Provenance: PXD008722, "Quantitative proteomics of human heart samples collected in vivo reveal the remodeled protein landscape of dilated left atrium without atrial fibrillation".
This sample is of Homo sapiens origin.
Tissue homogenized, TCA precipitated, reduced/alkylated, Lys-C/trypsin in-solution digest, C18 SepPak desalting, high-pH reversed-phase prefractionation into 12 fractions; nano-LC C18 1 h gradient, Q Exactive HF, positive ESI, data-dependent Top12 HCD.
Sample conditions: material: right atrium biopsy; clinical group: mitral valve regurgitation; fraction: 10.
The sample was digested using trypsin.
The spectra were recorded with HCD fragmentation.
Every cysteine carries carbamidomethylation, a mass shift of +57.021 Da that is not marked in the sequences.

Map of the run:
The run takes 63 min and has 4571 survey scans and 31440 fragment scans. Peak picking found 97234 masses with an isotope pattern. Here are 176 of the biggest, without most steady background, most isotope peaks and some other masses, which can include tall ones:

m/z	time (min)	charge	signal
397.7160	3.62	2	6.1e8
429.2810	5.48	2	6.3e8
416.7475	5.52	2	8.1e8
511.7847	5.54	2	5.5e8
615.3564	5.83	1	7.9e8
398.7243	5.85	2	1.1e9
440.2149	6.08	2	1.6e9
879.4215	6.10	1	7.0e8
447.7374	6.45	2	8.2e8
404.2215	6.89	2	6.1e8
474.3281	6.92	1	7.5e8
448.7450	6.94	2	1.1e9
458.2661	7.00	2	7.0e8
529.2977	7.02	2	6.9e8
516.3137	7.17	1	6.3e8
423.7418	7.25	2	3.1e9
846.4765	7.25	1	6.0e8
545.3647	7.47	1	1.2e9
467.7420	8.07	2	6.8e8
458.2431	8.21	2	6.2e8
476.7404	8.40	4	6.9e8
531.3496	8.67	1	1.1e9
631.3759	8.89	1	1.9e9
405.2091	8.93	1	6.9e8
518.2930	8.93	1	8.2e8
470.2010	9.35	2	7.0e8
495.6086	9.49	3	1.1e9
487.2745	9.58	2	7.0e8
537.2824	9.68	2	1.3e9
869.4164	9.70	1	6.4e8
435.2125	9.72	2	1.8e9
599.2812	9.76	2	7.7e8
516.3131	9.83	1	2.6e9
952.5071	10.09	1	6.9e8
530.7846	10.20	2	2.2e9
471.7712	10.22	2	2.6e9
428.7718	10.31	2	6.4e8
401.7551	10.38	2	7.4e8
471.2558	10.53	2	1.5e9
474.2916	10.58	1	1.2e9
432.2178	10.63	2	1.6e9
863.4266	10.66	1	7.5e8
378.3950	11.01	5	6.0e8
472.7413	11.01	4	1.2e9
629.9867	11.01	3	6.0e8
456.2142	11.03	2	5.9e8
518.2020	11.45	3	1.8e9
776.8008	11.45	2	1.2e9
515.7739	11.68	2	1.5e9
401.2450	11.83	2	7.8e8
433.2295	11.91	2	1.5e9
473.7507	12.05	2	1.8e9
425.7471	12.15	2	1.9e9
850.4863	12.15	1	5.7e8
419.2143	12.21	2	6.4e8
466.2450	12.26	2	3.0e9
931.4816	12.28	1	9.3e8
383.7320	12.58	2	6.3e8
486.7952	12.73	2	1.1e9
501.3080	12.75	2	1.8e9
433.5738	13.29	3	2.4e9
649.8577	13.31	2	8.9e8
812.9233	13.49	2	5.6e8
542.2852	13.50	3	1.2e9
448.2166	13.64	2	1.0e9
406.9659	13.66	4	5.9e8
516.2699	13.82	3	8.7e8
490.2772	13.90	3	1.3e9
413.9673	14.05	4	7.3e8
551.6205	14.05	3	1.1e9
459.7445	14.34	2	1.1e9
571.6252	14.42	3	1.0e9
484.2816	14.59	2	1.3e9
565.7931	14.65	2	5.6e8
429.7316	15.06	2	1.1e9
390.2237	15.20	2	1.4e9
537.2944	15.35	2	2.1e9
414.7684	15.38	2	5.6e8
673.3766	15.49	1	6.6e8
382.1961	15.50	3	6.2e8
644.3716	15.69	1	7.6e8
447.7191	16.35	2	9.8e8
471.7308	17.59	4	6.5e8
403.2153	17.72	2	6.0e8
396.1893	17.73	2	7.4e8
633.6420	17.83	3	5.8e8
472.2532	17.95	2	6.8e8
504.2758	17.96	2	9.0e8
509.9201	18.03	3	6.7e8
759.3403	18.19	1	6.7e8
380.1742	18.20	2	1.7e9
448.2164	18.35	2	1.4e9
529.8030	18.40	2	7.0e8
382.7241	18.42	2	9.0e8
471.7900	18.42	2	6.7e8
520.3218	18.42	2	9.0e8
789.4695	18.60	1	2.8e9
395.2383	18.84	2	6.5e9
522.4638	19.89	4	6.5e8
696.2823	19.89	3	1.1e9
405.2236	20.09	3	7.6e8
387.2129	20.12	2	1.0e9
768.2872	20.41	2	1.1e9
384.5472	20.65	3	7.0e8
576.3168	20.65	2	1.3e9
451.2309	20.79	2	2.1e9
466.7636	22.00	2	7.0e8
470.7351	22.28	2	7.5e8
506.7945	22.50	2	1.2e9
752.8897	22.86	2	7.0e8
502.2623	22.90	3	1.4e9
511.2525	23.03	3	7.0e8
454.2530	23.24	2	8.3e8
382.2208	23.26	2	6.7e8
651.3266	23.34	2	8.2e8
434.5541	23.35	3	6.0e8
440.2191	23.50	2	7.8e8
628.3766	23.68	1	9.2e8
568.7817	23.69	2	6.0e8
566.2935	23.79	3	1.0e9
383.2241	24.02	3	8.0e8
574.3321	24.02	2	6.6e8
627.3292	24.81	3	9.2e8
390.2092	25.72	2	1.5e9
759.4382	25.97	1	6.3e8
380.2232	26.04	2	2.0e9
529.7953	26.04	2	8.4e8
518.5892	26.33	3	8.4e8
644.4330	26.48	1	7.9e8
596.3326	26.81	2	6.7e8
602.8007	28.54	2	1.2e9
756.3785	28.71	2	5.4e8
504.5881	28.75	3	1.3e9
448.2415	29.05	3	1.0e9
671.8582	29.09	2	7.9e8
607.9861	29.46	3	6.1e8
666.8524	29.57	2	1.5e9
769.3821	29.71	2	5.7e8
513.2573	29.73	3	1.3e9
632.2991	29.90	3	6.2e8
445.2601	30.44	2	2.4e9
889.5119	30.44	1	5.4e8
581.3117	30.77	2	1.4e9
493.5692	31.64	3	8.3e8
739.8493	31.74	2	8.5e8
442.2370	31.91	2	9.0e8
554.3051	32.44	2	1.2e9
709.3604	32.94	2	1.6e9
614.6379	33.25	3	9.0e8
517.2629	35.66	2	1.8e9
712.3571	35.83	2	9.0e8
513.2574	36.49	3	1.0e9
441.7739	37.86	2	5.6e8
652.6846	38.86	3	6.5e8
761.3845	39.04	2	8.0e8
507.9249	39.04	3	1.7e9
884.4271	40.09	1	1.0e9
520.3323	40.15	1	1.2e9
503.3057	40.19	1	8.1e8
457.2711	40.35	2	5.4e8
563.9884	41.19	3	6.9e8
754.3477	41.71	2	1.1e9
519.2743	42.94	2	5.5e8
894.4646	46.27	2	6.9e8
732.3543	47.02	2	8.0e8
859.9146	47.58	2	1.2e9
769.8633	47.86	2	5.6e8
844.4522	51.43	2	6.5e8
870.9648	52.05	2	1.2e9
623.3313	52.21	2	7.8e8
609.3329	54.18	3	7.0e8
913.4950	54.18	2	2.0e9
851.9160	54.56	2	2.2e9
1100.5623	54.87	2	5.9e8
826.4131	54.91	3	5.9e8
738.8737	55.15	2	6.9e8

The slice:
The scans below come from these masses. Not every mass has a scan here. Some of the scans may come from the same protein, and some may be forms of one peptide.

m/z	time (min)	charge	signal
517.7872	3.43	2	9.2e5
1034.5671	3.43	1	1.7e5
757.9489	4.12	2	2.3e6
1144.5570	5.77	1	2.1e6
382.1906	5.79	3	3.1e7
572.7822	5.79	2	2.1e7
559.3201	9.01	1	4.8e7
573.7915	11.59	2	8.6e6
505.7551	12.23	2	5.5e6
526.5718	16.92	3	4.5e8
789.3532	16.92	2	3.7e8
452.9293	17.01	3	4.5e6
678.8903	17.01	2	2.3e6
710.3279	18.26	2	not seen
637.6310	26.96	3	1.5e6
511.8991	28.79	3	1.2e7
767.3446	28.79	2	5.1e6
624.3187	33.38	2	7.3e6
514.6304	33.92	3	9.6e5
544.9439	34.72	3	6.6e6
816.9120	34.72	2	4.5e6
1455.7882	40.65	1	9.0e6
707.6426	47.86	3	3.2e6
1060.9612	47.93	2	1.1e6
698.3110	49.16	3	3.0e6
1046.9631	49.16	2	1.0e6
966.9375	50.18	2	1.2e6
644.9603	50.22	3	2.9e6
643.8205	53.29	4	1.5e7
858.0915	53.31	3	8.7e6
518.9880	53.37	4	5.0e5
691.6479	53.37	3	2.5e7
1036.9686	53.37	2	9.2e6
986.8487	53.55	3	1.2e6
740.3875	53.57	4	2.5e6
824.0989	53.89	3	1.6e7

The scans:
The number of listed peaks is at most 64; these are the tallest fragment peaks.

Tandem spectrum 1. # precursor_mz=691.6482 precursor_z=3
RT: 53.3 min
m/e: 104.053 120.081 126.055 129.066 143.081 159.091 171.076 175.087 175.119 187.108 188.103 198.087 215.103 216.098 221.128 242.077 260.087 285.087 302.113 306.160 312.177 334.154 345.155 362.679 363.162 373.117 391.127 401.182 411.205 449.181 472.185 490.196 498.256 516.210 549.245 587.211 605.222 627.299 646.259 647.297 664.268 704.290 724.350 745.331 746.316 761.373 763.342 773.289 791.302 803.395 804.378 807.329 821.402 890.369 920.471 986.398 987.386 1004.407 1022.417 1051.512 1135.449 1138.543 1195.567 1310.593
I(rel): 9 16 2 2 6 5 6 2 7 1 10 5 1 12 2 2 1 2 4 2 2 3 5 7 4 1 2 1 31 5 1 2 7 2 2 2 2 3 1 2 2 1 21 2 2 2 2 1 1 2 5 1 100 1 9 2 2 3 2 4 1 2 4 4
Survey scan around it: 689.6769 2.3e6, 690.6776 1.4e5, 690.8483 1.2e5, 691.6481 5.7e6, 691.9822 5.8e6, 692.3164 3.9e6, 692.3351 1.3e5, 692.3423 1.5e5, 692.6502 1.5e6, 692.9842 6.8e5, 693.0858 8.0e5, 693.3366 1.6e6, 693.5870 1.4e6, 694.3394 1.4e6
Fragment assignments: 175.119 -> y(1) +R, 312.177 -> y(2) +H, 498.256 -> y(3) +W, 627.299 -> y(4) +E, 724.350 -> y(5) +P, 362.679 -> y(5) 2+, 821.402 -> y(6) +P, 411.205 -> y(6) 2+, 920.471 -> y(7) +V, 1051.512 -> y(8) +M, 1138.543 -> y(9) +S, 1195.567 -> y(10) +G, 1310.593 -> y(11) +D, 216.098 -> b(2) +NT, 363.162 -> b(3) +F, 549.245 -> b(4) +W, 664.268 -> b(5) +D, 763.342 -> b(6) +V, 1022.417 -> b(9) +DGS, 803.395 -> y(6)-H2O, 804.378 -> y(6)-NH3, 198.087 -> b(2)-H2O, 345.155 -> b(3)-H2O, 646.259 -> b(5)-H2O, 745.331 -> b(6)-H2O, 746.316 -> b(6)-NH3, 1004.407 -> b(9)-H2O, 1135.449 -> b(10)-H2O, 188.103 -> a(2), 187.108 -> int DV-CO, 215.103 -> int DV, 242.077 -> int DGS-H2O, 260.087 -> int DGS, 302.113 -> int WD, 306.160 -> int FW-CO, 334.154 -> int FW, 391.127 -> int DGSM, 401.182 -> int WDV, 449.181 -> int FWD, 516.210 -> int WDVD, 647.297 -> int PPEWH, 104.053 -> M immonium, 120.081 -> F immonium, 159.091 -> W immonium
First choice: NTFWDVDGSMVPPEWHR
Chance of being right: 99%
Other possibilities: nothing close

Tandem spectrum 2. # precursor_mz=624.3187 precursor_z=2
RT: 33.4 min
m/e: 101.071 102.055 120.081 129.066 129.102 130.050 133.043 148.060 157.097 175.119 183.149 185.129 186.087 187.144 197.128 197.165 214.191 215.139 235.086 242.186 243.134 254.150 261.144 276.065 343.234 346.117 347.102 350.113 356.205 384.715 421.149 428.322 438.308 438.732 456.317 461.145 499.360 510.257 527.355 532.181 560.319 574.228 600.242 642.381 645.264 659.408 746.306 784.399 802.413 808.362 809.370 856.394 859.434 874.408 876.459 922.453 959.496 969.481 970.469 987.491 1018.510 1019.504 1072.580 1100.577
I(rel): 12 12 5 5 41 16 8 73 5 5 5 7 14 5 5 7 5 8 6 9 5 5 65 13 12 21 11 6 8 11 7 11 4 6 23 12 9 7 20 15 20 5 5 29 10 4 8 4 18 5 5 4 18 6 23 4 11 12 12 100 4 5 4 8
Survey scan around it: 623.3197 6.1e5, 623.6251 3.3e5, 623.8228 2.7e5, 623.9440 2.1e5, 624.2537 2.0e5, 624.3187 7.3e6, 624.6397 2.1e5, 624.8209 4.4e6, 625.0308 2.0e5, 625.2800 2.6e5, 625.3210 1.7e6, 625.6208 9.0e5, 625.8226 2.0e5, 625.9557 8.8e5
Fragment assignments: 148.060 -> y(1) +E, 261.144 -> y(2) +L, 242.186 -> b(2) +KI, 343.234 -> b(3) +T, 456.317 -> b(4) +I, 527.355 -> b(5) +A, 642.381 -> b(6) +D, 802.413 -> b(7) +C, 859.434 -> b(8) +G, 987.491 -> b(9) +Q, 1100.577 -> b(10) +L, 130.050 -> y(1)-H2O, 243.134 -> y(2)-H2O, 438.308 -> b(4)-H2O, 784.399 -> b(7)-H2O, 969.481 -> b(9)-H2O, 970.469 -> b(9)-NH3, 214.191 -> a(2), 428.322 -> a(4), 499.360 -> a(5), 959.496 -> a(9), 1072.580 -> a(10), 185.129 -> int IA, 186.087 -> int GQ, 187.144 -> int IT-CO, 197.128 -> int IT-H2O, 215.139 -> int IT, 276.065 -> int DC, 346.117 -> int CGQ, 347.102 -> int ADC, 461.145 -> int DCGQ, 101.071 -> Q immonium, 102.055 -> E immonium, 133.043 -> C(cam) immonium
First choice: KITIADCGQLE
Chance of being right: 99%
Other possibilities: nothing close

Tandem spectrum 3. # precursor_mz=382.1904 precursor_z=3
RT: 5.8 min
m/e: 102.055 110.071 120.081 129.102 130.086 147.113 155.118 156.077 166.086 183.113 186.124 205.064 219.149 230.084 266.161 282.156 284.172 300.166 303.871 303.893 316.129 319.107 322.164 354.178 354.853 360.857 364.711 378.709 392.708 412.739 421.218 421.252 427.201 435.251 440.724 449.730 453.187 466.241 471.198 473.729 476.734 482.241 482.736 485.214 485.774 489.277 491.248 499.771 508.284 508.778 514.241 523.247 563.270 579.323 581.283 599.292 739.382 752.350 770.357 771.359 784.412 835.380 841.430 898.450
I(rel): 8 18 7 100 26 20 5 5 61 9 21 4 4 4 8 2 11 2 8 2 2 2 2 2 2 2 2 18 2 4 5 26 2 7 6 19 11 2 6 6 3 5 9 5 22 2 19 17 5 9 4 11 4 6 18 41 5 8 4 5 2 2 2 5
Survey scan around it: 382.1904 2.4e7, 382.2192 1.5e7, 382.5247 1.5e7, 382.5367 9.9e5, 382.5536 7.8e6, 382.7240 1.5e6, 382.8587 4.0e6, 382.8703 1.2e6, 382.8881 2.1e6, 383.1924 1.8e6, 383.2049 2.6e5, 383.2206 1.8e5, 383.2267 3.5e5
Fragment assignments: 147.113 -> y(1) +K, 284.172 -> y(2) +H, 599.292 -> y(4) +PW(diox), 784.412 -> y(6) +GK, 392.708 -> y(6) 2+, 841.430 -> y(7) +G, 421.218 -> y(7) 2+, 898.450 -> y(8) +G, 449.730 -> y(8) 2+, 523.247 -> y(9) 2+ +M(ox), 322.164 -> b(7) 2+, 129.102 -> y(1)-H2O, 130.086 -> y(1)-NH3, 266.161 -> y(2)-H2O, 485.214 -> y(3)-NH3, 581.283 -> y(4)-H2O, 491.248 -> y(9)-CH4SO 2+, 183.113 -> b(2)-CH4SO, 354.178 -> b(5)-CH4SO, 579.323 -> b(7)-CH4SO, 360.857 -> prec-CH4SO 3+, 300.166 -> int GGGK, 319.107 -> int M(ox)GGG, 453.187 -> int PW(diox)H, 110.071 -> H immonium
First choice: VM(ox)GGGKPW(diox)HK
Chance of being right: 90%
Other possibilities: nothing close

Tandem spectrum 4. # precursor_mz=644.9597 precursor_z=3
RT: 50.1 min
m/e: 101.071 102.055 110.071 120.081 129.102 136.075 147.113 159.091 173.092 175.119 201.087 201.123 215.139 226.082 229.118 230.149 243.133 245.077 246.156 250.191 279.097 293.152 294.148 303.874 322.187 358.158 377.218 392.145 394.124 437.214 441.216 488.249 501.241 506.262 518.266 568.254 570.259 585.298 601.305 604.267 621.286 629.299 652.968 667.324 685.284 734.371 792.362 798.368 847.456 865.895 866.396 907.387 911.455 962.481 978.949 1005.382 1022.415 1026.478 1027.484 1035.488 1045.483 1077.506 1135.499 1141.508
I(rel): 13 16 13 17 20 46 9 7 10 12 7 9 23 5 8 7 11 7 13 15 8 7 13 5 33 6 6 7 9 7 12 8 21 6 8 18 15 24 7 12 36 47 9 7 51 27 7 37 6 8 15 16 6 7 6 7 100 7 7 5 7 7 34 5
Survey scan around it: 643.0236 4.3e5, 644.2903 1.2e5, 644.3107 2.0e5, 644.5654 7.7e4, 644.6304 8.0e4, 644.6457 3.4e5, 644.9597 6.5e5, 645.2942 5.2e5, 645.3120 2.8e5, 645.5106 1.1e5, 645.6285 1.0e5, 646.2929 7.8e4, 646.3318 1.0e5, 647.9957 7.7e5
Fragment assignments: 147.113 -> y(1) +K, 294.148 -> y(2) +M(ox), 441.216 -> y(3) +F, 570.259 -> y(4) +E, 685.284 -> y(5) +D, 798.368 -> y(6) +I, 911.455 -> y(7) +L, 1026.478 -> y(8) +D, 1141.508 -> y(9) +D, 501.241 -> b(4), 629.299 -> b(5) +Q, 792.362 -> b(6) +Y, 907.387 -> b(7) +D, 1022.415 -> b(8) +D, 1135.499 -> b(9) +L, 568.254 -> b(9) 2+, 129.102 -> y(1)-H2O, 230.149 -> y(2)-CH4SO, 377.218 -> y(3)-CH4SO, 506.262 -> y(4)-CH4SO, 621.286 -> y(5)-CH4SO, 734.371 -> y(6)-CH4SO, 847.456 -> y(7)-CH4SO, 962.481 -> y(8)-CH4SO, 1077.506 -> y(9)-CH4SO, 1005.382 -> b(8)-NH3, 601.305 -> a(5), 201.123 -> int DL-CO, 229.118 -> int DL, 245.077 -> int DE, 279.097 -> int YD, 358.158 -> int IDE, 392.145 -> int DEF, 394.124 -> int YDD, 101.071 -> Q immonium, 102.055 -> E immonium, 120.081 -> F immonium, 136.075 -> Y immonium, 1027.484 -> y(8) isotope
First choice: DRTQQYDDLIDEFM(ox)K
Chance of being right: 99%
Other possibilities: nothing close

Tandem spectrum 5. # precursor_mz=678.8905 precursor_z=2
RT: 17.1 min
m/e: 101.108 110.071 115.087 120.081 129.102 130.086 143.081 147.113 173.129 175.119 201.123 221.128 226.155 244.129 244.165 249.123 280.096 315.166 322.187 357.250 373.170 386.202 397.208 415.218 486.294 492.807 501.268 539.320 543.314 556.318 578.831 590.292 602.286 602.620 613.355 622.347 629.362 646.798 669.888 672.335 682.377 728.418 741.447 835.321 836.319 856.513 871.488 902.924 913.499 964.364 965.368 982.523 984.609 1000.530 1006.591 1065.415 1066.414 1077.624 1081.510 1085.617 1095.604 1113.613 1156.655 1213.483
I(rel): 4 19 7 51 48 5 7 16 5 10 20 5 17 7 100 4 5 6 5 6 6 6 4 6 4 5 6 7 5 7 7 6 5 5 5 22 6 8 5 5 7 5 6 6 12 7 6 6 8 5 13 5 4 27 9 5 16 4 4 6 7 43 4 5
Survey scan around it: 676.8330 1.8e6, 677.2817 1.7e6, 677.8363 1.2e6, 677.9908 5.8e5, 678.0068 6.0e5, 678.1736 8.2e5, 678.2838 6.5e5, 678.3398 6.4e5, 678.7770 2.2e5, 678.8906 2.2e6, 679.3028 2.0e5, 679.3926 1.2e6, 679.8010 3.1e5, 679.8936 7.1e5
Fragment assignments: 147.113 -> y(1) +K, 244.165 -> y(2) +P, 357.250 -> y(3) +I, 486.294 -> y(4) +E, 728.418 -> y(6) +LE, 856.513 -> y(7) +K, 984.609 -> y(8) +K, 492.807 -> y(8) 2+, 1156.655 -> y(10) +GD, 578.831 -> y(10) 2+, 622.347 -> y(11) 2+ +S, 201.123 -> b(2) +IS, 373.170 -> b(4) +GD, 501.268 -> b(5) +K, 629.362 -> b(6) +K, 871.488 -> b(8) +LE, 1000.530 -> b(9) +E, 1113.613 -> b(10) +I, 129.102 -> y(1)-H2O, 130.086 -> y(1)-NH3, 226.155 -> y(2)-H2O, 982.523 -> b(9)-H2O, 1095.604 -> b(10)-H2O, 173.129 -> a(2), 1085.617 -> a(10), 669.888 -> prec-H2O 2+, 244.129 -> int DK, 101.108 -> K immonium
First choice: ISGDKKLEEIPK
Chance of being right: 99%
Other possibilities: nothing close

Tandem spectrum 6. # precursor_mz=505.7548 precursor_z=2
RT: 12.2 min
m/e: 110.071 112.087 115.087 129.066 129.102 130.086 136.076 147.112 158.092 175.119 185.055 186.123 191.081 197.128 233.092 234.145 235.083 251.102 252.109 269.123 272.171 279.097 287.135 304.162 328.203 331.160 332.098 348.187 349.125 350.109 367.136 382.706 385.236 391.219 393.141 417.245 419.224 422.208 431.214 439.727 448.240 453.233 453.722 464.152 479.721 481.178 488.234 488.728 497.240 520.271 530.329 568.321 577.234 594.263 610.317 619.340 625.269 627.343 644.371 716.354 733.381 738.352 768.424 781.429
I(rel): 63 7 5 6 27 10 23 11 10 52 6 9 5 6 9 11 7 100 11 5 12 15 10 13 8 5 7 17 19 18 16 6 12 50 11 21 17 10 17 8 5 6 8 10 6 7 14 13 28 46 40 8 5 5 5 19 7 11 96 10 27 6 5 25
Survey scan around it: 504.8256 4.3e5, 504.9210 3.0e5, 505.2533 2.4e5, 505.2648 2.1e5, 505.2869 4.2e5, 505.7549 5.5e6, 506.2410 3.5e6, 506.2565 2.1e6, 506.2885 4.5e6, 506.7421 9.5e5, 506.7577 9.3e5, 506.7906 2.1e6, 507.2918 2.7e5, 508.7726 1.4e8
Fragment assignments: 175.119 -> y(1) +R, 304.162 -> y(2) +E, 417.245 -> y(3) +I, 530.329 -> y(4) +L, 644.371 -> y(5) +N, 781.429 -> y(6) +H, 391.219 -> y(6) 2+, 448.240 -> y(7) 2+ +N, 367.136 -> b(3) +DNH, 481.178 -> b(4) +N, 594.263 -> b(5) +L, 158.092 -> y(1)-NH3, 287.135 -> y(2)-NH3, 627.343 -> y(5)-NH3, 382.706 -> y(6)-NH3 2+, 439.727 -> y(7)-NH3 2+, 349.125 -> b(3)-H2O, 350.109 -> b(3)-NH3, 464.152 -> b(4)-NH3, 577.234 -> b(5)-NH3, 497.240 -> prec-NH3 2+, 252.109 -> int NH, 110.071 -> H immonium, 112.087 -> R-NH3 immonium
First choice: DNHNLIER
Chance of being right: 99%
Other possibilities: nothing close
Further peaks fit a co-eluting peptide: DYNVTANSK, charge 2, m/z 506.24; its peaks: 147.112 -> y(1), 234.145 -> y(2), 279.097 -> b(2), 348.187 -> y(3), 393.141 -> b(3), 419.224 -> y(4), 520.271 -> y(5), 619.340 -> y(6), 733.381 -> y(7)

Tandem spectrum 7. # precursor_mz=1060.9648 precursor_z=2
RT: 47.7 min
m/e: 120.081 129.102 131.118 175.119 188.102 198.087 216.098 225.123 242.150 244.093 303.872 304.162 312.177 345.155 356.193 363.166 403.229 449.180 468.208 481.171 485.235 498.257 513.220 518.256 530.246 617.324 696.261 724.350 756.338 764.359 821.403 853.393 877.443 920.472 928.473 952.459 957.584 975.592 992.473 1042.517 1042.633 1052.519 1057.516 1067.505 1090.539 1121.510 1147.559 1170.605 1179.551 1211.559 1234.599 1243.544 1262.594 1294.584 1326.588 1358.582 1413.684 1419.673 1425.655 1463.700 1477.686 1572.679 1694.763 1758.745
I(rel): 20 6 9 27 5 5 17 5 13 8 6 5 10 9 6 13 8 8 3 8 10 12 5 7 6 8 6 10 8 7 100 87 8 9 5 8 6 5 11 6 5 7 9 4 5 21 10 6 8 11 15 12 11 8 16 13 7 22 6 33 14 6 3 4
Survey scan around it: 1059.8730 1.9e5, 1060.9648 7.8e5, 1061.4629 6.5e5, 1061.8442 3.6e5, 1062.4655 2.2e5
Compared with scan 1, this peptide measures about 47.99 Da heavier. The peaks in common include that scan's b(2), b(3), y(1), y(2), y(3), y(5), y(6) and y(7).
Fragment assignments: 175.119 -> y(1) +R, 312.177 -> y(2) +H, 498.257 -> y(3) +W, 724.350 -> y(5) +PE, 821.403 -> y(6) +P, 920.472 -> y(7) +V, 1067.505 -> y(8) +M(ox), 1211.559 -> y(10) +GS, 1326.588 -> y(11) +D, 1425.655 -> y(12) +V, 1758.745 -> y(14) +W(diox)D, 216.098 -> b(2) +NT, 363.166 -> b(3) +F, 696.261 -> b(5) +W(diox)D, 1090.539 -> y(9)-CH4SO, 1147.559 -> y(10)-CH4SO, 1262.594 -> y(11)-CH4SO, 1694.763 -> y(14)-CH4SO, 198.087 -> b(2)-H2O, 345.155 -> b(3)-H2O, 188.102 -> a(2), 481.171 -> int FW(diox)D, 120.081 -> F immonium
First choice: NTFW(diox)DVDGSM(ox)VPPEWHR
Chance of being right: 75%
Other possibilities: nothing close

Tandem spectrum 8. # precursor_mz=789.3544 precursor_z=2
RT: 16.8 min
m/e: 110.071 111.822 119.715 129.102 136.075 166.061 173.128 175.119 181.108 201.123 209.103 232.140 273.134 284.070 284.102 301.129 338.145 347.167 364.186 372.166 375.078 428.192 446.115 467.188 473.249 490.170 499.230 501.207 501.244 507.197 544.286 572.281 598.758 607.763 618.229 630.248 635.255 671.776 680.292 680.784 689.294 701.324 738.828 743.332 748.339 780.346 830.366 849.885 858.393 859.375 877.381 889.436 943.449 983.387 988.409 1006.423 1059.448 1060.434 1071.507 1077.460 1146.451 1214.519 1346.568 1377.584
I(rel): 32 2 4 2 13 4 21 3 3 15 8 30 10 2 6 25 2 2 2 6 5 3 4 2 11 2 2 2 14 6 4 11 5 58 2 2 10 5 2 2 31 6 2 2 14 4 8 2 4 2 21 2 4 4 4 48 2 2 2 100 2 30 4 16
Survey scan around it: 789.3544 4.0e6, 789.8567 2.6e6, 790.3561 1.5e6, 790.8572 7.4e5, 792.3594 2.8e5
Fragment assignments: 175.119 -> y(1) +R, 232.140 -> y(2) +G, 347.167 -> y(3) +N(deam), 507.197 -> y(4) +C, 635.255 -> y(5) +Q, 748.339 -> y(6) +I, 877.381 -> y(7) +E, 1006.423 -> y(8) +E, 1077.460 -> y(9) +A, 1214.519 -> y(10) +H, 607.763 -> y(10) 2+, 1377.584 -> y(11) +Y, 689.294 -> y(11) 2+, 738.828 -> y(12) 2+ +V, 201.123 -> b(2) +TV, 364.186 -> b(3) +Y, 501.244 -> b(4) +H, 572.281 -> b(5) +A, 701.324 -> b(6) +E, 830.366 -> b(7) +E, 943.449 -> b(8) +I, 1071.507 -> b(9) +Q, 1346.568 -> b(11) +CN(deam), 490.170 -> y(4)-NH3, 618.229 -> y(5)-NH3, 859.375 -> y(7)-H2O, 988.409 -> y(8)-H2O, 1059.448 -> y(9)-H2O, 1060.434 -> y(9)-NH3, 598.758 -> y(10)-H2O 2+, 680.292 -> y(11)-H2O 2+, 680.784 -> y(11)-NH3 2+, 173.128 -> a(2), 473.249 -> a(4), 544.286 -> a(5), 780.346 -> prec-H2O 2+, 181.108 -> int HA-CO, 209.103 -> int HA, 273.134 -> int YH-CO, 301.129 -> int YH, 338.145 -> int HAE, 372.166 -> int YHA, 467.188 -> int HAEE, 501.207 -> int YHAE, 110.071 -> H immonium, 136.075 -> Y immonium
First choice: TVYHAEEIQCN(deam)GR
Chance of being right: 99%
Other possibilities: nothing close

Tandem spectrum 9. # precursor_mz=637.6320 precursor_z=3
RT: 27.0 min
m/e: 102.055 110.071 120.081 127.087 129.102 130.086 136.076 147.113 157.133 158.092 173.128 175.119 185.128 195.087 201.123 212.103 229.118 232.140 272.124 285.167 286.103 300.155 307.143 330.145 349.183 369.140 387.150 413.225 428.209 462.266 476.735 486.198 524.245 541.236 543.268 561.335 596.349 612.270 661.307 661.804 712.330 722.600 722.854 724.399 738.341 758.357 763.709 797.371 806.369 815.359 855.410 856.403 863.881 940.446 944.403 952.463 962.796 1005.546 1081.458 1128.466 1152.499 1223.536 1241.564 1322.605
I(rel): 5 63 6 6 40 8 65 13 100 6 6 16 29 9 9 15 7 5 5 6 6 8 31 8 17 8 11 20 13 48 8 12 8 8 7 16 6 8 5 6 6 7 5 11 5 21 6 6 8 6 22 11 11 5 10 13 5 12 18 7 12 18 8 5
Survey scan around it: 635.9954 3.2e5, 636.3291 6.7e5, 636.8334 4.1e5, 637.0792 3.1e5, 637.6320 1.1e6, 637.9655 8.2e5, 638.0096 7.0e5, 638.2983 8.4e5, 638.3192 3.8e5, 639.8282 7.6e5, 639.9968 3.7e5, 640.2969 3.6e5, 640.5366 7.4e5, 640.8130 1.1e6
Fragment assignments: none made
First choice: no confident match

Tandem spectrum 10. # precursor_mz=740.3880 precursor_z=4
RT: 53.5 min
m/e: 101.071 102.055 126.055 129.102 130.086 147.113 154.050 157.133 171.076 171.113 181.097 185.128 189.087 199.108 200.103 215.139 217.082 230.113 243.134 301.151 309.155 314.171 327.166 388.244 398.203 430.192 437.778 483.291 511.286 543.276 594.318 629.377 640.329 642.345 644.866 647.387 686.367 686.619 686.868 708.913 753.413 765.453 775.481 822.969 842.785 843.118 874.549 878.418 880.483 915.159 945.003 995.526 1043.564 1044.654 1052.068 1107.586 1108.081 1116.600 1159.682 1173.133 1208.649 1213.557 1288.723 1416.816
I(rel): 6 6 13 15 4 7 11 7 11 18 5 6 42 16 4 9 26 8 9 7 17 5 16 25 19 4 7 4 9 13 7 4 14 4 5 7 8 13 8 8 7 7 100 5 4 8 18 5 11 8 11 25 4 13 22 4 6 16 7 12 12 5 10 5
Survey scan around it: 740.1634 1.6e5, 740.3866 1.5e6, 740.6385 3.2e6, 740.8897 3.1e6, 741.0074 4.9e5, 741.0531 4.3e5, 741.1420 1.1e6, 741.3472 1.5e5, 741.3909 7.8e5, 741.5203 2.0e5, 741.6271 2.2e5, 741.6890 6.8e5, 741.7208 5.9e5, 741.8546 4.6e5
Fragment assignments: 147.113 -> y(1) +K, 775.481 -> y(6), 388.244 -> y(6) 2+, 874.549 -> y(7) +V, 437.778 -> y(7) 2+, 1044.654 -> y(9) +GI, 1159.682 -> y(10) +D, 1288.723 -> y(11) +E, 644.866 -> y(11) 2+, 1416.816 -> y(12) +K, 708.913 -> y(12) 2+, 765.453 -> y(13) 2+ +I, 822.969 -> y(14) 2+ +D, 880.483 -> y(15) 2+ +D, 945.003 -> y(16) 2+ +E, 995.526 -> y(17) 2+ +T, 1052.068 -> y(18) 2+ +L, 1116.600 -> y(19) 2+ +E, 1173.133 -> y(20) 2+ +L, 1208.649 -> y(21) 2+ +A, 686.367 -> y(24) 4+ +PTQ, 217.082 -> b(2) +SE, 129.102 -> y(1)-H2O, 130.086 -> y(1)-NH3, 1043.564 -> y(18)-NH3 2+, 1107.586 -> y(19)-H2O 2+, 1108.081 -> y(19)-NH3 2+, 189.087 -> a(2), 157.133 -> int AL-CO, 171.113 -> int GI, 181.097 -> int PT-H2O, 185.128 -> int AL, 199.108 -> int PT, 200.103 -> int QA, 215.139 -> int LT, 230.113 -> int TQ, 243.134 -> int LE, 301.151 -> int TQA, 309.155 -> int PTQ-H2O, 314.171 -> int ALE, 327.166 -> int PTQ, 398.203 -> int PTQA, 430.192 -> int KEDG, 511.286 -> int PTQAL, 629.377 -> int PLRYV, 640.329 -> int PTQALE, 101.071 -> Q immonium, 102.055 -> E immonium, 686.619 -> y(24) 4+ isotope, 686.868 -> y(24) 4+ 2nd isotope
First choice: SEPTQALELTEDDIKEDGIVPLRYVK
Chance of being right: 99%
Other possibilities: nothing close

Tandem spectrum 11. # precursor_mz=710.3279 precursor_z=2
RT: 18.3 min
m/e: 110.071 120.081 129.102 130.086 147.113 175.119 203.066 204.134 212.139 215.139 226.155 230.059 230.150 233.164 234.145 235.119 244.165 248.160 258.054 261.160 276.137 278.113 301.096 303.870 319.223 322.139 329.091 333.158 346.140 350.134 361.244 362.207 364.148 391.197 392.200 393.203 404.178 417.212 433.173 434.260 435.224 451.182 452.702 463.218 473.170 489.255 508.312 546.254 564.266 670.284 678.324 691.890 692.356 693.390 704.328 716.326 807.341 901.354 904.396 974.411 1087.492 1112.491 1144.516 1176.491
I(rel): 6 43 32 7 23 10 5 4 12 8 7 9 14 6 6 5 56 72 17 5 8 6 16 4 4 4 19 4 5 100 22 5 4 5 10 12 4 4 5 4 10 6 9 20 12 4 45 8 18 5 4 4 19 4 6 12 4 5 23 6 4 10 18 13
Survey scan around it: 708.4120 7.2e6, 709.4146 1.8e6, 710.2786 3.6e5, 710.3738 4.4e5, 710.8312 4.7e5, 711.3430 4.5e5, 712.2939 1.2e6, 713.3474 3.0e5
Fragment assignments: 147.113 -> y(1) +K, 244.165 -> y(2) +P, 716.326 -> y(6), 974.411 -> y(8) +EE, 1087.492 -> y(9) +L, 1144.516 -> y(10) +G, 276.137 -> b(2) +M(ox)K, 333.158 -> b(3) +G, 704.328 -> b(6) +LEE, 1176.491 -> b(10), 129.102 -> y(1)-H2O, 130.086 -> y(1)-NH3, 226.155 -> y(2)-H2O, 212.139 -> b(2)-CH4SO, 1112.491 -> b(10)-CH4SO, 678.324 -> prec-CH4SO 2+
First choice: M(ox)KGLEEPEMDPK
Chance of being right: 99%
Other possibilities: nothing close

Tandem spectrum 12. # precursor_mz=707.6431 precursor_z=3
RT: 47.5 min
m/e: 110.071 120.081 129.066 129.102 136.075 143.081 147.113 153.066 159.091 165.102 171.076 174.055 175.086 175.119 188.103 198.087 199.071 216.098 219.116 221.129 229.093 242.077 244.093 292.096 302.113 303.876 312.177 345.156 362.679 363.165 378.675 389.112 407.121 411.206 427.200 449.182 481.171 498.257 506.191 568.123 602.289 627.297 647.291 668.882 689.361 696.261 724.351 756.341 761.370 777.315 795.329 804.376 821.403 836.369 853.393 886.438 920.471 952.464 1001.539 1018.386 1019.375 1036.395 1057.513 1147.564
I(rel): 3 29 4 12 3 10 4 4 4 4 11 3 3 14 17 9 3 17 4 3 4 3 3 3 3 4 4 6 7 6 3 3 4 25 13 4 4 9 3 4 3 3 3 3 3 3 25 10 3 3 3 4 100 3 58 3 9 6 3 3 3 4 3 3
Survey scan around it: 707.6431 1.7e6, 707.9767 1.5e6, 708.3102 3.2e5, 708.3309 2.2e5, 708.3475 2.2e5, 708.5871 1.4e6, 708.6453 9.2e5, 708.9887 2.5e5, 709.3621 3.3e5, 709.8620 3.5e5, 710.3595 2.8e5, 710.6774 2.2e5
Compared with scan 1, the neutral mass is about 47.98 Da heavier. Shared peaks include that scan's y(2), y(3), y(4), y(5), y(5) 2+, y(6), y(6) 2+ and y(7).
Fragment assignments: 175.119 -> y(1) +R, 312.177 -> y(2) +H, 498.257 -> y(3) +W, 627.297 -> y(4) +E, 724.351 -> y(5) +P, 362.679 -> y(5) 2+, 821.403 -> y(6) +P, 411.206 -> y(6) 2+, 920.471 -> y(7) +V, 216.098 -> b(2) +NT, 363.165 -> b(3) +F, 696.261 -> b(5) +W(diox)D, 795.329 -> b(6) +V, 804.376 -> y(6)-NH3, 1147.564 -> y(10)-CH4SO, 198.087 -> b(2)-H2O, 199.071 -> b(2)-NH3, 345.156 -> b(3)-H2O, 777.315 -> b(6)-H2O, 1036.395 -> b(9)-H2O, 188.103 -> a(2), 292.096 -> int GSM(ox), 407.121 -> int DGSM(ox), 481.171 -> int FW(diox)D, 647.291 -> int PPEWH, 110.071 -> H immonium, 120.081 -> F immonium, 159.091 -> W immonium
First choice: NTFW(diox)DVDGSM(ox)VPPEWHR
Chance of being right: 85%
Other possibilities: nothing close

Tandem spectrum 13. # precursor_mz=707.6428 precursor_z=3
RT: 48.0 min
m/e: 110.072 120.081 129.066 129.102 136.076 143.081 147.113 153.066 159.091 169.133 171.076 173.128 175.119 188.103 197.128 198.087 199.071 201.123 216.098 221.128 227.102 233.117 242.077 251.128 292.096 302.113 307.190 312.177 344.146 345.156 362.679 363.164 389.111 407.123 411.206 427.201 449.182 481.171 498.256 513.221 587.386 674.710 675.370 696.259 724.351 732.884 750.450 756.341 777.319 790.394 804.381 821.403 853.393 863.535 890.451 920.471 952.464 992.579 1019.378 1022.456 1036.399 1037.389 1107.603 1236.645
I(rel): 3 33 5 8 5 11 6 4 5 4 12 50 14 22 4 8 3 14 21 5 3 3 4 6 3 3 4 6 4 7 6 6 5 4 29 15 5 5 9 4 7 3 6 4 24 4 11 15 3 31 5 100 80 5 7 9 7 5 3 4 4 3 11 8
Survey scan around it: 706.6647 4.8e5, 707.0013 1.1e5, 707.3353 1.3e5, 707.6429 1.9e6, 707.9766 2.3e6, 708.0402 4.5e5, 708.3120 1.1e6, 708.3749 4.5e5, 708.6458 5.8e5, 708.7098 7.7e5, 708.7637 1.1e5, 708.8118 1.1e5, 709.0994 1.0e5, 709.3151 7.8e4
The same precursor as scan 12. The peaks in common include scan 12's y(1), y(2), y(3), y(5), y(5) 2+, y(6), y(6) 2+ and y(7).
Fragment assignments: 175.119 -> y(1) +R, 312.177 -> y(2) +H, 498.256 -> y(3) +W, 724.351 -> y(5) +PE, 362.679 -> y(5) 2+, 821.403 -> y(6) +P, 411.206 -> y(6) 2+, 920.471 -> y(7) +V, 216.098 -> b(2) +NT, 363.164 -> b(3) +F, 696.259 -> b(5) +W(diox)D, 804.381 -> y(6)-NH3, 198.087 -> b(2)-H2O, 199.071 -> b(2)-NH3, 345.156 -> b(3)-H2O, 777.319 -> b(6)-H2O, 1036.399 -> b(9)-H2O, 1037.389 -> b(9)-NH3, 188.103 -> a(2), 169.133 -> int VP-CO, 197.128 -> int VP, 227.102 -> int PE, 292.096 -> int GSM(ox), 407.123 -> int DGSM(ox), 481.171 -> int FW(diox)D, 110.072 -> H immonium, 120.081 -> F immonium, 159.091 -> W immonium
First choice: NTFW(diox)DVDGSM(ox)VPPEWHR
Chance of being right: 85%
Other possibilities: nothing close

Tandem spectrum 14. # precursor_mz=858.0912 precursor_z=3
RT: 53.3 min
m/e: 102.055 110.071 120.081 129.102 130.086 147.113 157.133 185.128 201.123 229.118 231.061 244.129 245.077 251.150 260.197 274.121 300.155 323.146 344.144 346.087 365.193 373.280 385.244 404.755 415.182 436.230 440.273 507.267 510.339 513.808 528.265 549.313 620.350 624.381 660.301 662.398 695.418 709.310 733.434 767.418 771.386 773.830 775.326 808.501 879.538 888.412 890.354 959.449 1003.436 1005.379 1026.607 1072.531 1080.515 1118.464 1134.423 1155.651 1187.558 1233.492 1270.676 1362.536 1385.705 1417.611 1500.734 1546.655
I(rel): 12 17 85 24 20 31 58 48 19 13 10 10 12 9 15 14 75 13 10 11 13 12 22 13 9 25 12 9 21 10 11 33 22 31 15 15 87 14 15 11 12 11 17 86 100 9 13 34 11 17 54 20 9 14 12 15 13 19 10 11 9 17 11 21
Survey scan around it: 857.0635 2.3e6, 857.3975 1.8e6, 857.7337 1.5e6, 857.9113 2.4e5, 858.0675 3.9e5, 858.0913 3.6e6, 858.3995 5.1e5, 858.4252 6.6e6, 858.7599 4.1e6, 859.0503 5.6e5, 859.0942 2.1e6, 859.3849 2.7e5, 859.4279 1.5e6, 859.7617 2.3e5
Fragment assignments: 147.113 -> y(1) +K, 260.197 -> y(2) +I, 373.280 -> y(3) +L, 510.339 -> y(4) +H, 624.381 -> y(5) +N, 695.418 -> y(6) +A, 808.501 -> y(7) +L, 404.755 -> y(7) 2+, 879.538 -> y(8) +A, 440.273 -> y(8) 2+, 1026.607 -> y(9) +F, 513.808 -> y(9) 2+, 1155.651 -> y(10) +E, 1270.676 -> y(11) +D, 1385.705 -> y(12) +D, 1500.734 -> y(13) +D, 1080.515 -> y(19) 2+, 185.128 -> b(2) +LA, 300.155 -> b(3) +D, 528.265 -> b(5) +ID, 771.386 -> b(7) +KD, 959.449 -> b(9) +GM, 1072.531 -> b(10) +L, 1187.558 -> b(11) +D, 1417.611 -> b(13) +DD, 709.310 -> b(13) 2+, 1546.655 -> b(14) +E, 773.830 -> b(14) 2+, 129.102 -> y(1)-H2O, 130.086 -> y(1)-NH3, 157.133 -> a(2), 201.123 -> int DI-CO, 229.118 -> int DI, 231.061 -> int DD, 244.129 -> int DK, 245.077 -> int DE, 251.150 -> int HL, 323.146 -> int ANH, 344.144 -> int DID, 346.087 -> int DDD, 365.193 -> int NHL, 415.182 -> int ADID, 436.230 -> int LANH, 102.055 -> E immonium, 110.071 -> H immonium, 120.081 -> F immonium
First choice: LADIDKDGMLDDDEFALANHLIK
Chance of being right: 99%
Other possibilities: nothing close

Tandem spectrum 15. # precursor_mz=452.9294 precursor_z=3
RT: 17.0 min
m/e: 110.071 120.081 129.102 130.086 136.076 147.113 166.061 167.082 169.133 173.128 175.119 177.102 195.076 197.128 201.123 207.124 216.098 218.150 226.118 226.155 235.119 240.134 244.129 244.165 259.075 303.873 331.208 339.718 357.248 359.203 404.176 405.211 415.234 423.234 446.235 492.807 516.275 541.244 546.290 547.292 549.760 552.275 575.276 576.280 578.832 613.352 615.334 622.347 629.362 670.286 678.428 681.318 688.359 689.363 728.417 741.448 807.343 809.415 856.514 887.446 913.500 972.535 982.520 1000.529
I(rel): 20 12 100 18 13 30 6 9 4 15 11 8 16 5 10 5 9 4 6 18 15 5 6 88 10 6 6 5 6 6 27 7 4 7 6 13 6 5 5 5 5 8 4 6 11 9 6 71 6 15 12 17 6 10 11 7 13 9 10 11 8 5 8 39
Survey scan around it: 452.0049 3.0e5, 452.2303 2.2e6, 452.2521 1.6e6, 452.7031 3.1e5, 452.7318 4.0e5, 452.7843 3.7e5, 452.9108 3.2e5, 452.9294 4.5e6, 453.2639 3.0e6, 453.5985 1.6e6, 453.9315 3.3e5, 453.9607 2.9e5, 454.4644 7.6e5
Same neutral mass as scan 5, in a different charge state and at about the same time. Shared peaks include that scan's y(1), y(2), y(3), y(6), y(7), y(8) 2+, y(10) 2+ and y(11) 2+.
Fragment assignments: 147.113 -> y(1) +K, 244.165 -> y(2) +P, 357.248 -> y(3) +I, 615.334 -> y(5) +EE, 728.417 -> y(6) +L, 856.514 -> y(7) +K, 492.807 -> y(8) 2+ +K, 578.832 -> y(10) 2+ +GD, 622.347 -> y(11) 2+ +S, 415.234 -> y(11) 3+, 201.123 -> b(2) +IS, 629.362 -> b(6), 1000.529 -> b(9) +LEE, 129.102 -> y(1)-H2O, 130.086 -> y(1)-NH3, 226.155 -> y(2)-H2O, 240.134 -> b(3)-H2O, 982.520 -> b(9)-H2O, 173.128 -> a(2), 972.535 -> a(9), 244.129 -> int DK
First choice: ISGDKKLEEIPK
Chance of being right: 99%
Other possibilities: nothing close

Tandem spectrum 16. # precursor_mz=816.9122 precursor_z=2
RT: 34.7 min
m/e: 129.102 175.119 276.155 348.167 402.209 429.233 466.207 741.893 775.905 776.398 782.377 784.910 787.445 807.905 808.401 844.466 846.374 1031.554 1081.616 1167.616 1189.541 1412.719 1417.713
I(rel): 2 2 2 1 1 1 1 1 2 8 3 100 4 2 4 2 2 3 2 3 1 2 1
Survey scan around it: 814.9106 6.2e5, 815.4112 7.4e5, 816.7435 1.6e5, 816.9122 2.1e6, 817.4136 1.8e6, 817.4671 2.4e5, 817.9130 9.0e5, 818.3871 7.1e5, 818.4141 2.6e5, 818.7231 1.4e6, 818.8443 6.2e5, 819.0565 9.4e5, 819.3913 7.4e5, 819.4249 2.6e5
Fragment assignments: 175.119 -> y(1) +R, 466.207 -> y(4) +SM(ox)G, 846.374 -> y(8), 787.445 -> b(6), 844.466 -> b(7) +G, 1167.616 -> b(10) +PPE, 402.209 -> y(4)-CH4SO, 782.377 -> y(8)-CH4SO, 1412.719 -> y(13)-CH4SO, 784.910 -> prec-CH4SO 2+, 807.905 -> prec-H2O 2+, 808.401 -> prec-NH3 2+
First choice: RFQLLEGPPESM(ox)GR
Chance of being right: 90%
Other possibilities: nothing close

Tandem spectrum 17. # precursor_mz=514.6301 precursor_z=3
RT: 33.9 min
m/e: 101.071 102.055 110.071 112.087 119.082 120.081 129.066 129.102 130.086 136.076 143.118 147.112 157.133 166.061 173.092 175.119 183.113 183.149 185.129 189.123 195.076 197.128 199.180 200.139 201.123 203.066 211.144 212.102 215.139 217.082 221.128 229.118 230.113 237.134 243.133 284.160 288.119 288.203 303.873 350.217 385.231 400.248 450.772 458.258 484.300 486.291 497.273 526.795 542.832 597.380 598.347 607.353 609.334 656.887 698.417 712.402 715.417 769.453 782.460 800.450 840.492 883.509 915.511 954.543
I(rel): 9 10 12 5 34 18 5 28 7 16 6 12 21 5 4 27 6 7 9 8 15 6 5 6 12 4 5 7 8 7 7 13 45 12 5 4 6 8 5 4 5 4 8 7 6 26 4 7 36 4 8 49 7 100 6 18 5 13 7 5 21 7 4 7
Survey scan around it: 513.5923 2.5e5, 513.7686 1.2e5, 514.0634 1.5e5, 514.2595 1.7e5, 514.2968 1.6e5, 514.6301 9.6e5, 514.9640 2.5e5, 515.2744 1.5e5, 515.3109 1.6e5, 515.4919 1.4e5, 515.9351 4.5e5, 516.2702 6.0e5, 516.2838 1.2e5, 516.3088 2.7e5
Fragment assignments: 175.119 -> y(1) +R, 400.248 -> y(7) 2+, 450.772 -> y(8) 2+ +T, 486.291 -> y(9) 2+ +A, 542.832 -> y(10) 2+ +L, 607.353 -> y(11) 2+ +E, 656.887 -> y(12) 2+ +V, 230.113 -> b(2) +TQ, 484.300 -> y(4)-NH3, 597.380 -> y(5)-NH3, 782.460 -> y(7)-NH3, 883.509 -> y(8)-NH3, 954.543 -> y(9)-NH3, 598.347 -> y(11)-H2O 2+, 712.402 -> y(13)-NH3 2+, 212.102 -> b(2)-H2O, 157.133 -> int LA-CO, 173.092 -> int AT, 185.129 -> int LA, 201.123 -> int VE-CO, 215.139 -> int EL-CO, 229.118 -> int VE, 243.133 -> int EL, 101.071 -> Q immonium, 102.055 -> E immonium, 112.087 -> R-NH3 immonium
First choice: TQVELATGQLGLRR
Chance of being right: 99%
Other possibilities: nothing close

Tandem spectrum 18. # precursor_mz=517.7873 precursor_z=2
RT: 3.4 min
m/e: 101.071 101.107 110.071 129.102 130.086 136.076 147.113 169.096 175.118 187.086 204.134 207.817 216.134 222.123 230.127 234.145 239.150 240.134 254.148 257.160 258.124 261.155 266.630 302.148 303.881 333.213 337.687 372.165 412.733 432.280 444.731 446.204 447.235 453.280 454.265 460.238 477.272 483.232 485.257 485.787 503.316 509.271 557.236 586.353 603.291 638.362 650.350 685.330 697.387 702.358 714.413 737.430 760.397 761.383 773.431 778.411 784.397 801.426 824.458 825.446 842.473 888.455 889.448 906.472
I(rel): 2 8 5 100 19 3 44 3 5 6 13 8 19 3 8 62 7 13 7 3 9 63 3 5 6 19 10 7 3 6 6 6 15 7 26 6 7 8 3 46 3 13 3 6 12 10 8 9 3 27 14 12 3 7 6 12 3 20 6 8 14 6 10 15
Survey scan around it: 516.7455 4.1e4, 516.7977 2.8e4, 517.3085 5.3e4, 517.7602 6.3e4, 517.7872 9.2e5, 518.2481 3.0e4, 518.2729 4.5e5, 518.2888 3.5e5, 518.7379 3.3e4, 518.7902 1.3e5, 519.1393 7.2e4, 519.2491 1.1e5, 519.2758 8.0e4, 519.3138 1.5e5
Fragment assignments: 147.113 -> y(1) +K, 234.145 -> y(2) +S, 333.213 -> y(3) +V, 432.280 -> y(4) +V, 503.316 -> y(5) +A, 650.350 -> y(6) +M(ox), 778.411 -> y(7) +Q, 906.472 -> y(8) +Q, 257.160 -> b(2) +KQ, 266.630 -> b(4) 2+ +QM(ox), 603.291 -> b(5) +A, 302.148 -> b(5) 2+, 702.358 -> b(6) +V, 801.426 -> b(7) +V, 888.455 -> b(8) +S, 444.731 -> b(8) 2+, 129.102 -> y(1)-H2O, 130.086 -> y(1)-NH3, 216.134 -> y(2)-H2O, 586.353 -> y(6)-CH4SO, 714.413 -> y(7)-CH4SO, 760.397 -> y(7)-H2O, 761.383 -> y(7)-NH3, 842.473 -> y(8)-CH4SO, 889.448 -> y(8)-NH3, 239.150 -> b(2)-H2O, 240.134 -> b(2)-NH3, 638.362 -> b(6)-CH4SO, 685.330 -> b(6)-NH3, 737.430 -> b(7)-CH4SO, 784.397 -> b(7)-NH3, 824.458 -> b(8)-CH4SO, 101.107 -> a(1), 773.431 -> a(7), 485.787 -> prec-CH4SO 2+, 509.271 -> prec-NH3 2+, 446.204 -> int QM(ox)AV, 101.071 -> Q immonium
First choice: KQQM(ox)AVVSK
Chance of being right: 99%
Other possibilities: nothing close

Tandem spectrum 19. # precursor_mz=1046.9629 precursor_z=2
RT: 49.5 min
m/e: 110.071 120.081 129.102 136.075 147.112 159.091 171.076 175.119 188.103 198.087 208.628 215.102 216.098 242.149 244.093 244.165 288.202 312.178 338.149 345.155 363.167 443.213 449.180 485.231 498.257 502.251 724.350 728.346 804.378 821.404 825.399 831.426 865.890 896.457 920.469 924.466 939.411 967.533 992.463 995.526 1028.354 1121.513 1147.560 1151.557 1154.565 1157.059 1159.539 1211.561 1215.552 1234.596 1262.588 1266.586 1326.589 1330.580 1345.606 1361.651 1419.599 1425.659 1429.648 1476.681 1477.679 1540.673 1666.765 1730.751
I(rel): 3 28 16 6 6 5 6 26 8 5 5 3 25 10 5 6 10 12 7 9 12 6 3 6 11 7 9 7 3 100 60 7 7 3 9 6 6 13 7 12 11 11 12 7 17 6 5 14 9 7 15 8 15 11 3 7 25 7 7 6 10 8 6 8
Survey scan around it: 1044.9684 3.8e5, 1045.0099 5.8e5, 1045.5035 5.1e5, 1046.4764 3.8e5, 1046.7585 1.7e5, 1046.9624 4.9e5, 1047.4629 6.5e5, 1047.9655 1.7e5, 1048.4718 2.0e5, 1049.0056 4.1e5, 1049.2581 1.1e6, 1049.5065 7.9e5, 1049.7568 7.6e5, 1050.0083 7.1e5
Compared with scan 1, this peptide measures about 19.99 Da heavier. Shared peaks include scan 1's b(2), b(3), y(1), y(2), y(3), y(5), y(6) and y(7).
Fragment assignments: 175.119 -> y(1) +R, 312.178 -> y(2) +H, 498.257 -> y(3) +W, 724.350 -> y(5) +PE, 821.404 -> y(6) +P, 920.469 -> y(7) +V, 1211.561 -> y(10) +GSM(ox), 1326.589 -> y(11) +D, 1425.659 -> y(12) +V, 1540.673 -> y(13) +D, 1730.751 -> y(14) +W(kyn), 865.890 -> y(14) 2+, 939.411 -> y(15) 2+ +F, 216.098 -> b(2) +NT, 363.167 -> b(3) +F, 804.378 -> y(6)-NH3, 1147.560 -> y(10)-CH4SO, 1262.588 -> y(11)-CH4SO, 1361.651 -> y(12)-CH4SO, 1476.681 -> y(13)-CH4SO, 1666.765 -> y(14)-CH4SO, 198.087 -> b(2)-H2O, 345.155 -> b(3)-H2O, 188.103 -> a(2), 215.102 -> int DV, 338.149 -> int FW(kyn), 110.071 -> H immonium, 120.081 -> F immonium, 159.091 -> W immonium, 1477.679 -> y(13)-CH4SO isotope
First choice: NTFW(kyn)DVDGSM(ox)VPPEWHR
Chance of being right: 90%
Other possibilities: nothing close

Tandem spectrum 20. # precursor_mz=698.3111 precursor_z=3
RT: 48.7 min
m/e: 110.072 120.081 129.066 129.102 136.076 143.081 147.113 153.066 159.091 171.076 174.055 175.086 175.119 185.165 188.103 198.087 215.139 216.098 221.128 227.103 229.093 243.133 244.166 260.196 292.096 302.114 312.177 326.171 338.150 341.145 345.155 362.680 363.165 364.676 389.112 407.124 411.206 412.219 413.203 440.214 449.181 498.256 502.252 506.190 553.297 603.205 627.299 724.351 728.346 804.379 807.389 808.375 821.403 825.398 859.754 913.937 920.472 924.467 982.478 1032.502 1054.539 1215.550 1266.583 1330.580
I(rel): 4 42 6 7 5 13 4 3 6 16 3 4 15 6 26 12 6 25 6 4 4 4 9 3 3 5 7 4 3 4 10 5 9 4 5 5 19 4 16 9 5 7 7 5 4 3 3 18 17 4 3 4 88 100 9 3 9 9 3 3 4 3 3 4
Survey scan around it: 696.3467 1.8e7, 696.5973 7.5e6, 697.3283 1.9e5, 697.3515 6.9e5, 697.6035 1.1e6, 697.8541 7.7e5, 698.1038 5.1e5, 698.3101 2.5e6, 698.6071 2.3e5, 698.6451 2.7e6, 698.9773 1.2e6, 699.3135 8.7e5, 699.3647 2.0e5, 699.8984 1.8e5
Same neutral mass as scan 19, at another charge. A modification may sit on another residue here, which would move the fragments between the two sites. Recurring here: that scan's b(2), b(3), y(1) and y(2).
Fragment assignments: 175.119 -> y(1) +R, 312.177 -> y(2) +H, 502.252 -> y(3) +W(kyn), 728.346 -> y(5) +PE, 364.676 -> y(5) 2+, 825.398 -> y(6) +P, 413.203 -> y(6) 2+, 924.467 -> y(7) +V, 1215.550 -> y(10) +GSM(ox), 1330.580 -> y(11) +D, 216.098 -> b(2) +NT, 363.165 -> b(3) +F, 807.389 -> y(6)-H2O, 808.375 -> y(6)-NH3, 1266.583 -> y(11)-CH4SO, 198.087 -> b(2)-H2O, 345.155 -> b(3)-H2O, 188.103 -> a(2), 227.103 -> int PE, 292.096 -> int GSM(ox), 302.114 -> int WD, 407.124 -> int DGSM(ox), 449.181 -> int FWD, 110.072 -> H immonium, 120.081 -> F immonium, 159.091 -> W immonium
First choice: NTFWDVDGSM(ox)VPPEW(kyn)HR
Chance of being right: 50%
Other possibilities: nothing close

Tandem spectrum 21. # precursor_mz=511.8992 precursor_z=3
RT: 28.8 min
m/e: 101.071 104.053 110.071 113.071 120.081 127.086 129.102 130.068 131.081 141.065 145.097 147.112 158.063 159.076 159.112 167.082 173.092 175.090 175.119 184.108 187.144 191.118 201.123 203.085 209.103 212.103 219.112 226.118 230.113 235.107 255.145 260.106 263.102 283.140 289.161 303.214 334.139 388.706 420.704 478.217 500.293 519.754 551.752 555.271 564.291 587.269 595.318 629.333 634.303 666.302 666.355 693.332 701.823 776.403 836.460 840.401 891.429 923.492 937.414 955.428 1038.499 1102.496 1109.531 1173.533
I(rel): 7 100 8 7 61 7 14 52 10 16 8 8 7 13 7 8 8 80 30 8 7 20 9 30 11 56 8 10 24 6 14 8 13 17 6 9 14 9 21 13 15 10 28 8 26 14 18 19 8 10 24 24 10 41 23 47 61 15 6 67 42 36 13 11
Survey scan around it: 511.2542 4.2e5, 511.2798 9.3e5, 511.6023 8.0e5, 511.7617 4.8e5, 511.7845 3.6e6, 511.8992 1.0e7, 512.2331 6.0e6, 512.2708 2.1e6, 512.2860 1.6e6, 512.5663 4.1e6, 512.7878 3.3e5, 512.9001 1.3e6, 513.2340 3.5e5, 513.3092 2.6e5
Fragment assignments: 175.119 -> y(1) +R, 303.214 -> y(2) +K, 564.291 -> y(4) +NM(ox), 693.332 -> y(5) +E, 840.401 -> y(6) +F, 420.704 -> y(6) 2+, 955.428 -> y(7) +D, 478.217 -> y(7) 2+, 1102.496 -> y(8) +F, 551.752 -> y(8) 2+, 1173.533 -> y(9) +A, 587.269 -> y(9) 2+, 666.302 -> y(11) 2+ +GT, 701.823 -> y(12) 2+ +A, 203.085 -> b(2) +MA, 260.106 -> b(3) +G, 500.293 -> y(4)-CH4SO, 629.333 -> y(5)-CH4SO, 776.403 -> y(6)-CH4SO, 388.706 -> y(6)-CH4SO 2+, 891.429 -> y(7)-CH4SO, 937.414 -> y(7)-H2O, 1038.499 -> y(8)-CH4SO, 519.754 -> y(8)-CH4SO 2+, 1109.531 -> y(9)-CH4SO, 555.271 -> y(9)-CH4SO 2+, 634.303 -> y(11)-CH4SO 2+, 175.090 -> a(2), 131.081 -> int GT-CO, 141.065 -> int GT-H2O, 145.097 -> int TA-CO, 159.076 -> int GT, 173.092 -> int TA, 191.118 -> int AF-CO, 212.103 -> int AGT-H2O, 219.112 -> int AF, 230.113 -> int AGT, 235.107 -> int FD-CO, 263.102 -> int FD, 334.139 -> int AFD, 104.053 -> M immonium, 120.081 -> F immonium
First choice: MAGTAFDFENM(ox)KR
Chance of being right: 99%
Other possibilities: nothing close

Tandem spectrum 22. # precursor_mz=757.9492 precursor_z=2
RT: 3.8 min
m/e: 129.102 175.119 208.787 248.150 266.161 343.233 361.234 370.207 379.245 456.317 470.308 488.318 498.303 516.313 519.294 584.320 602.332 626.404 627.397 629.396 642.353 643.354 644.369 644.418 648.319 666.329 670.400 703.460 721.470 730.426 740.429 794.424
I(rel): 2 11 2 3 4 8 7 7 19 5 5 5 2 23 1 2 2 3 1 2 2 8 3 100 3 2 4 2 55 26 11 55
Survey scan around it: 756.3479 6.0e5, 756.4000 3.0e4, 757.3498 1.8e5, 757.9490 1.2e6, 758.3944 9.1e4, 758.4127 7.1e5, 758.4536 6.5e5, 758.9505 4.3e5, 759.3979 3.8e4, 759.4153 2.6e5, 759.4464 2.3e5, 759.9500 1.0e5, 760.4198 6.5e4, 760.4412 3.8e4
Fragment assignments: none made
First choice: unidentified

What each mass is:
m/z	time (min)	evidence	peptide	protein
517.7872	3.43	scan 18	KQQM(ox)AVVSK	AMT
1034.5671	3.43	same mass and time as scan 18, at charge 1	KQQM(ox)AVVSK	AMT
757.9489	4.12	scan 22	unknown	-
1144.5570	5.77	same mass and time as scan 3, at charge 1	VM(ox)GGGKPW(diox)HK	CSRP3
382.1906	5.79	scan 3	VM(ox)GGGKPW(diox)HK	CSRP3
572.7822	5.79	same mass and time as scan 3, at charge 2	VM(ox)GGGKPW(diox)HK	CSRP3
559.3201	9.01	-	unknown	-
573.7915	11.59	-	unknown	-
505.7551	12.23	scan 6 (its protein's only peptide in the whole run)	DNHNLIER	TFE3 (or a close relative) (rests on one peptide)
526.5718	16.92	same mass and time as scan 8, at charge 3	TVYHAEEIQCN(deam)GR	CSRP3
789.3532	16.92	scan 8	TVYHAEEIQCN(deam)GR	CSRP3
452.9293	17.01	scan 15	ISGDKKLEEIPK	PSMD12
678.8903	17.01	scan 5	ISGDKKLEEIPK	PSMD12
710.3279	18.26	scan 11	M(ox)KGLEEPEMDPK	HNRNPUL2
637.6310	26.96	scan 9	unknown	-
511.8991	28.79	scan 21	MAGTAFDFENM(ox)KR	GDI1
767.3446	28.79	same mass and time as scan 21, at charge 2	MAGTAFDFENM(ox)KR	GDI1
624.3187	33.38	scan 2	KITIADCGQLE	PPIA
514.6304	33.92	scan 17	TQVELATGQLGLRR	DCAF11
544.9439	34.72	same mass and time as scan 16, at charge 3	RFQLLEGPPESM(ox)GR	GDI1
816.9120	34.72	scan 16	RFQLLEGPPESM(ox)GR	GDI1
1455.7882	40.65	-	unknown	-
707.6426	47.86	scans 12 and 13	NTFW(diox)DVDGSM(ox)VPPEWHR	NDUFA12
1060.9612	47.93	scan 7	NTFW(diox)DVDGSM(ox)VPPEWHR (uncertain)	NDUFA12, if the peptide is right
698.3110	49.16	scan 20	NTFWDVDGSM(ox)VPPEW(kyn)HR (uncertain)	NDUFA12, if the peptide is right
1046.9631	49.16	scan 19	NTFW(kyn)DVDGSM(ox)VPPEWHR	NDUFA12
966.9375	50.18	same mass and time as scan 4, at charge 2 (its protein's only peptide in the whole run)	DRTQQYDDLIDEFM(ox)K	ME2 (rests on one peptide)
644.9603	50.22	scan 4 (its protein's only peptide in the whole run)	DRTQQYDDLIDEFM(ox)K	ME2 (rests on one peptide)
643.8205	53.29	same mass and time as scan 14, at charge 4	LADIDKDGMLDDDEFALANHLIK	EHD3
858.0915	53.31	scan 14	LADIDKDGMLDDDEFALANHLIK	EHD3
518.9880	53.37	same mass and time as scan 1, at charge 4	NTFWDVDGSMVPPEWHR	NDUFA12
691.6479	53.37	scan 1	NTFWDVDGSMVPPEWHR	NDUFA12
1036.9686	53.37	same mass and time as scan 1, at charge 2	NTFWDVDGSMVPPEWHR	NDUFA12
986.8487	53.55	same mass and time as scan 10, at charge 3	SEPTQALELTEDDIKEDGIVPLRYVK	TXNL1
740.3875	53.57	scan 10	SEPTQALELTEDDIKEDGIVPLRYVK	TXNL1
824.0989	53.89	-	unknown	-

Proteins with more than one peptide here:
- Scans 3 and 8: 2 peptides of Cysteine and glycine-rich protein 3 (CSRP3, P50461). These scans cover residues 16-28 and 133-142 of its 194 residues.
- Scans 16 and 21: 2 peptides of Rab GDP dissociation inhibitor alpha (GDI1, P31150). These scans cover residues 55-68 and 424-436 of its 447 residues.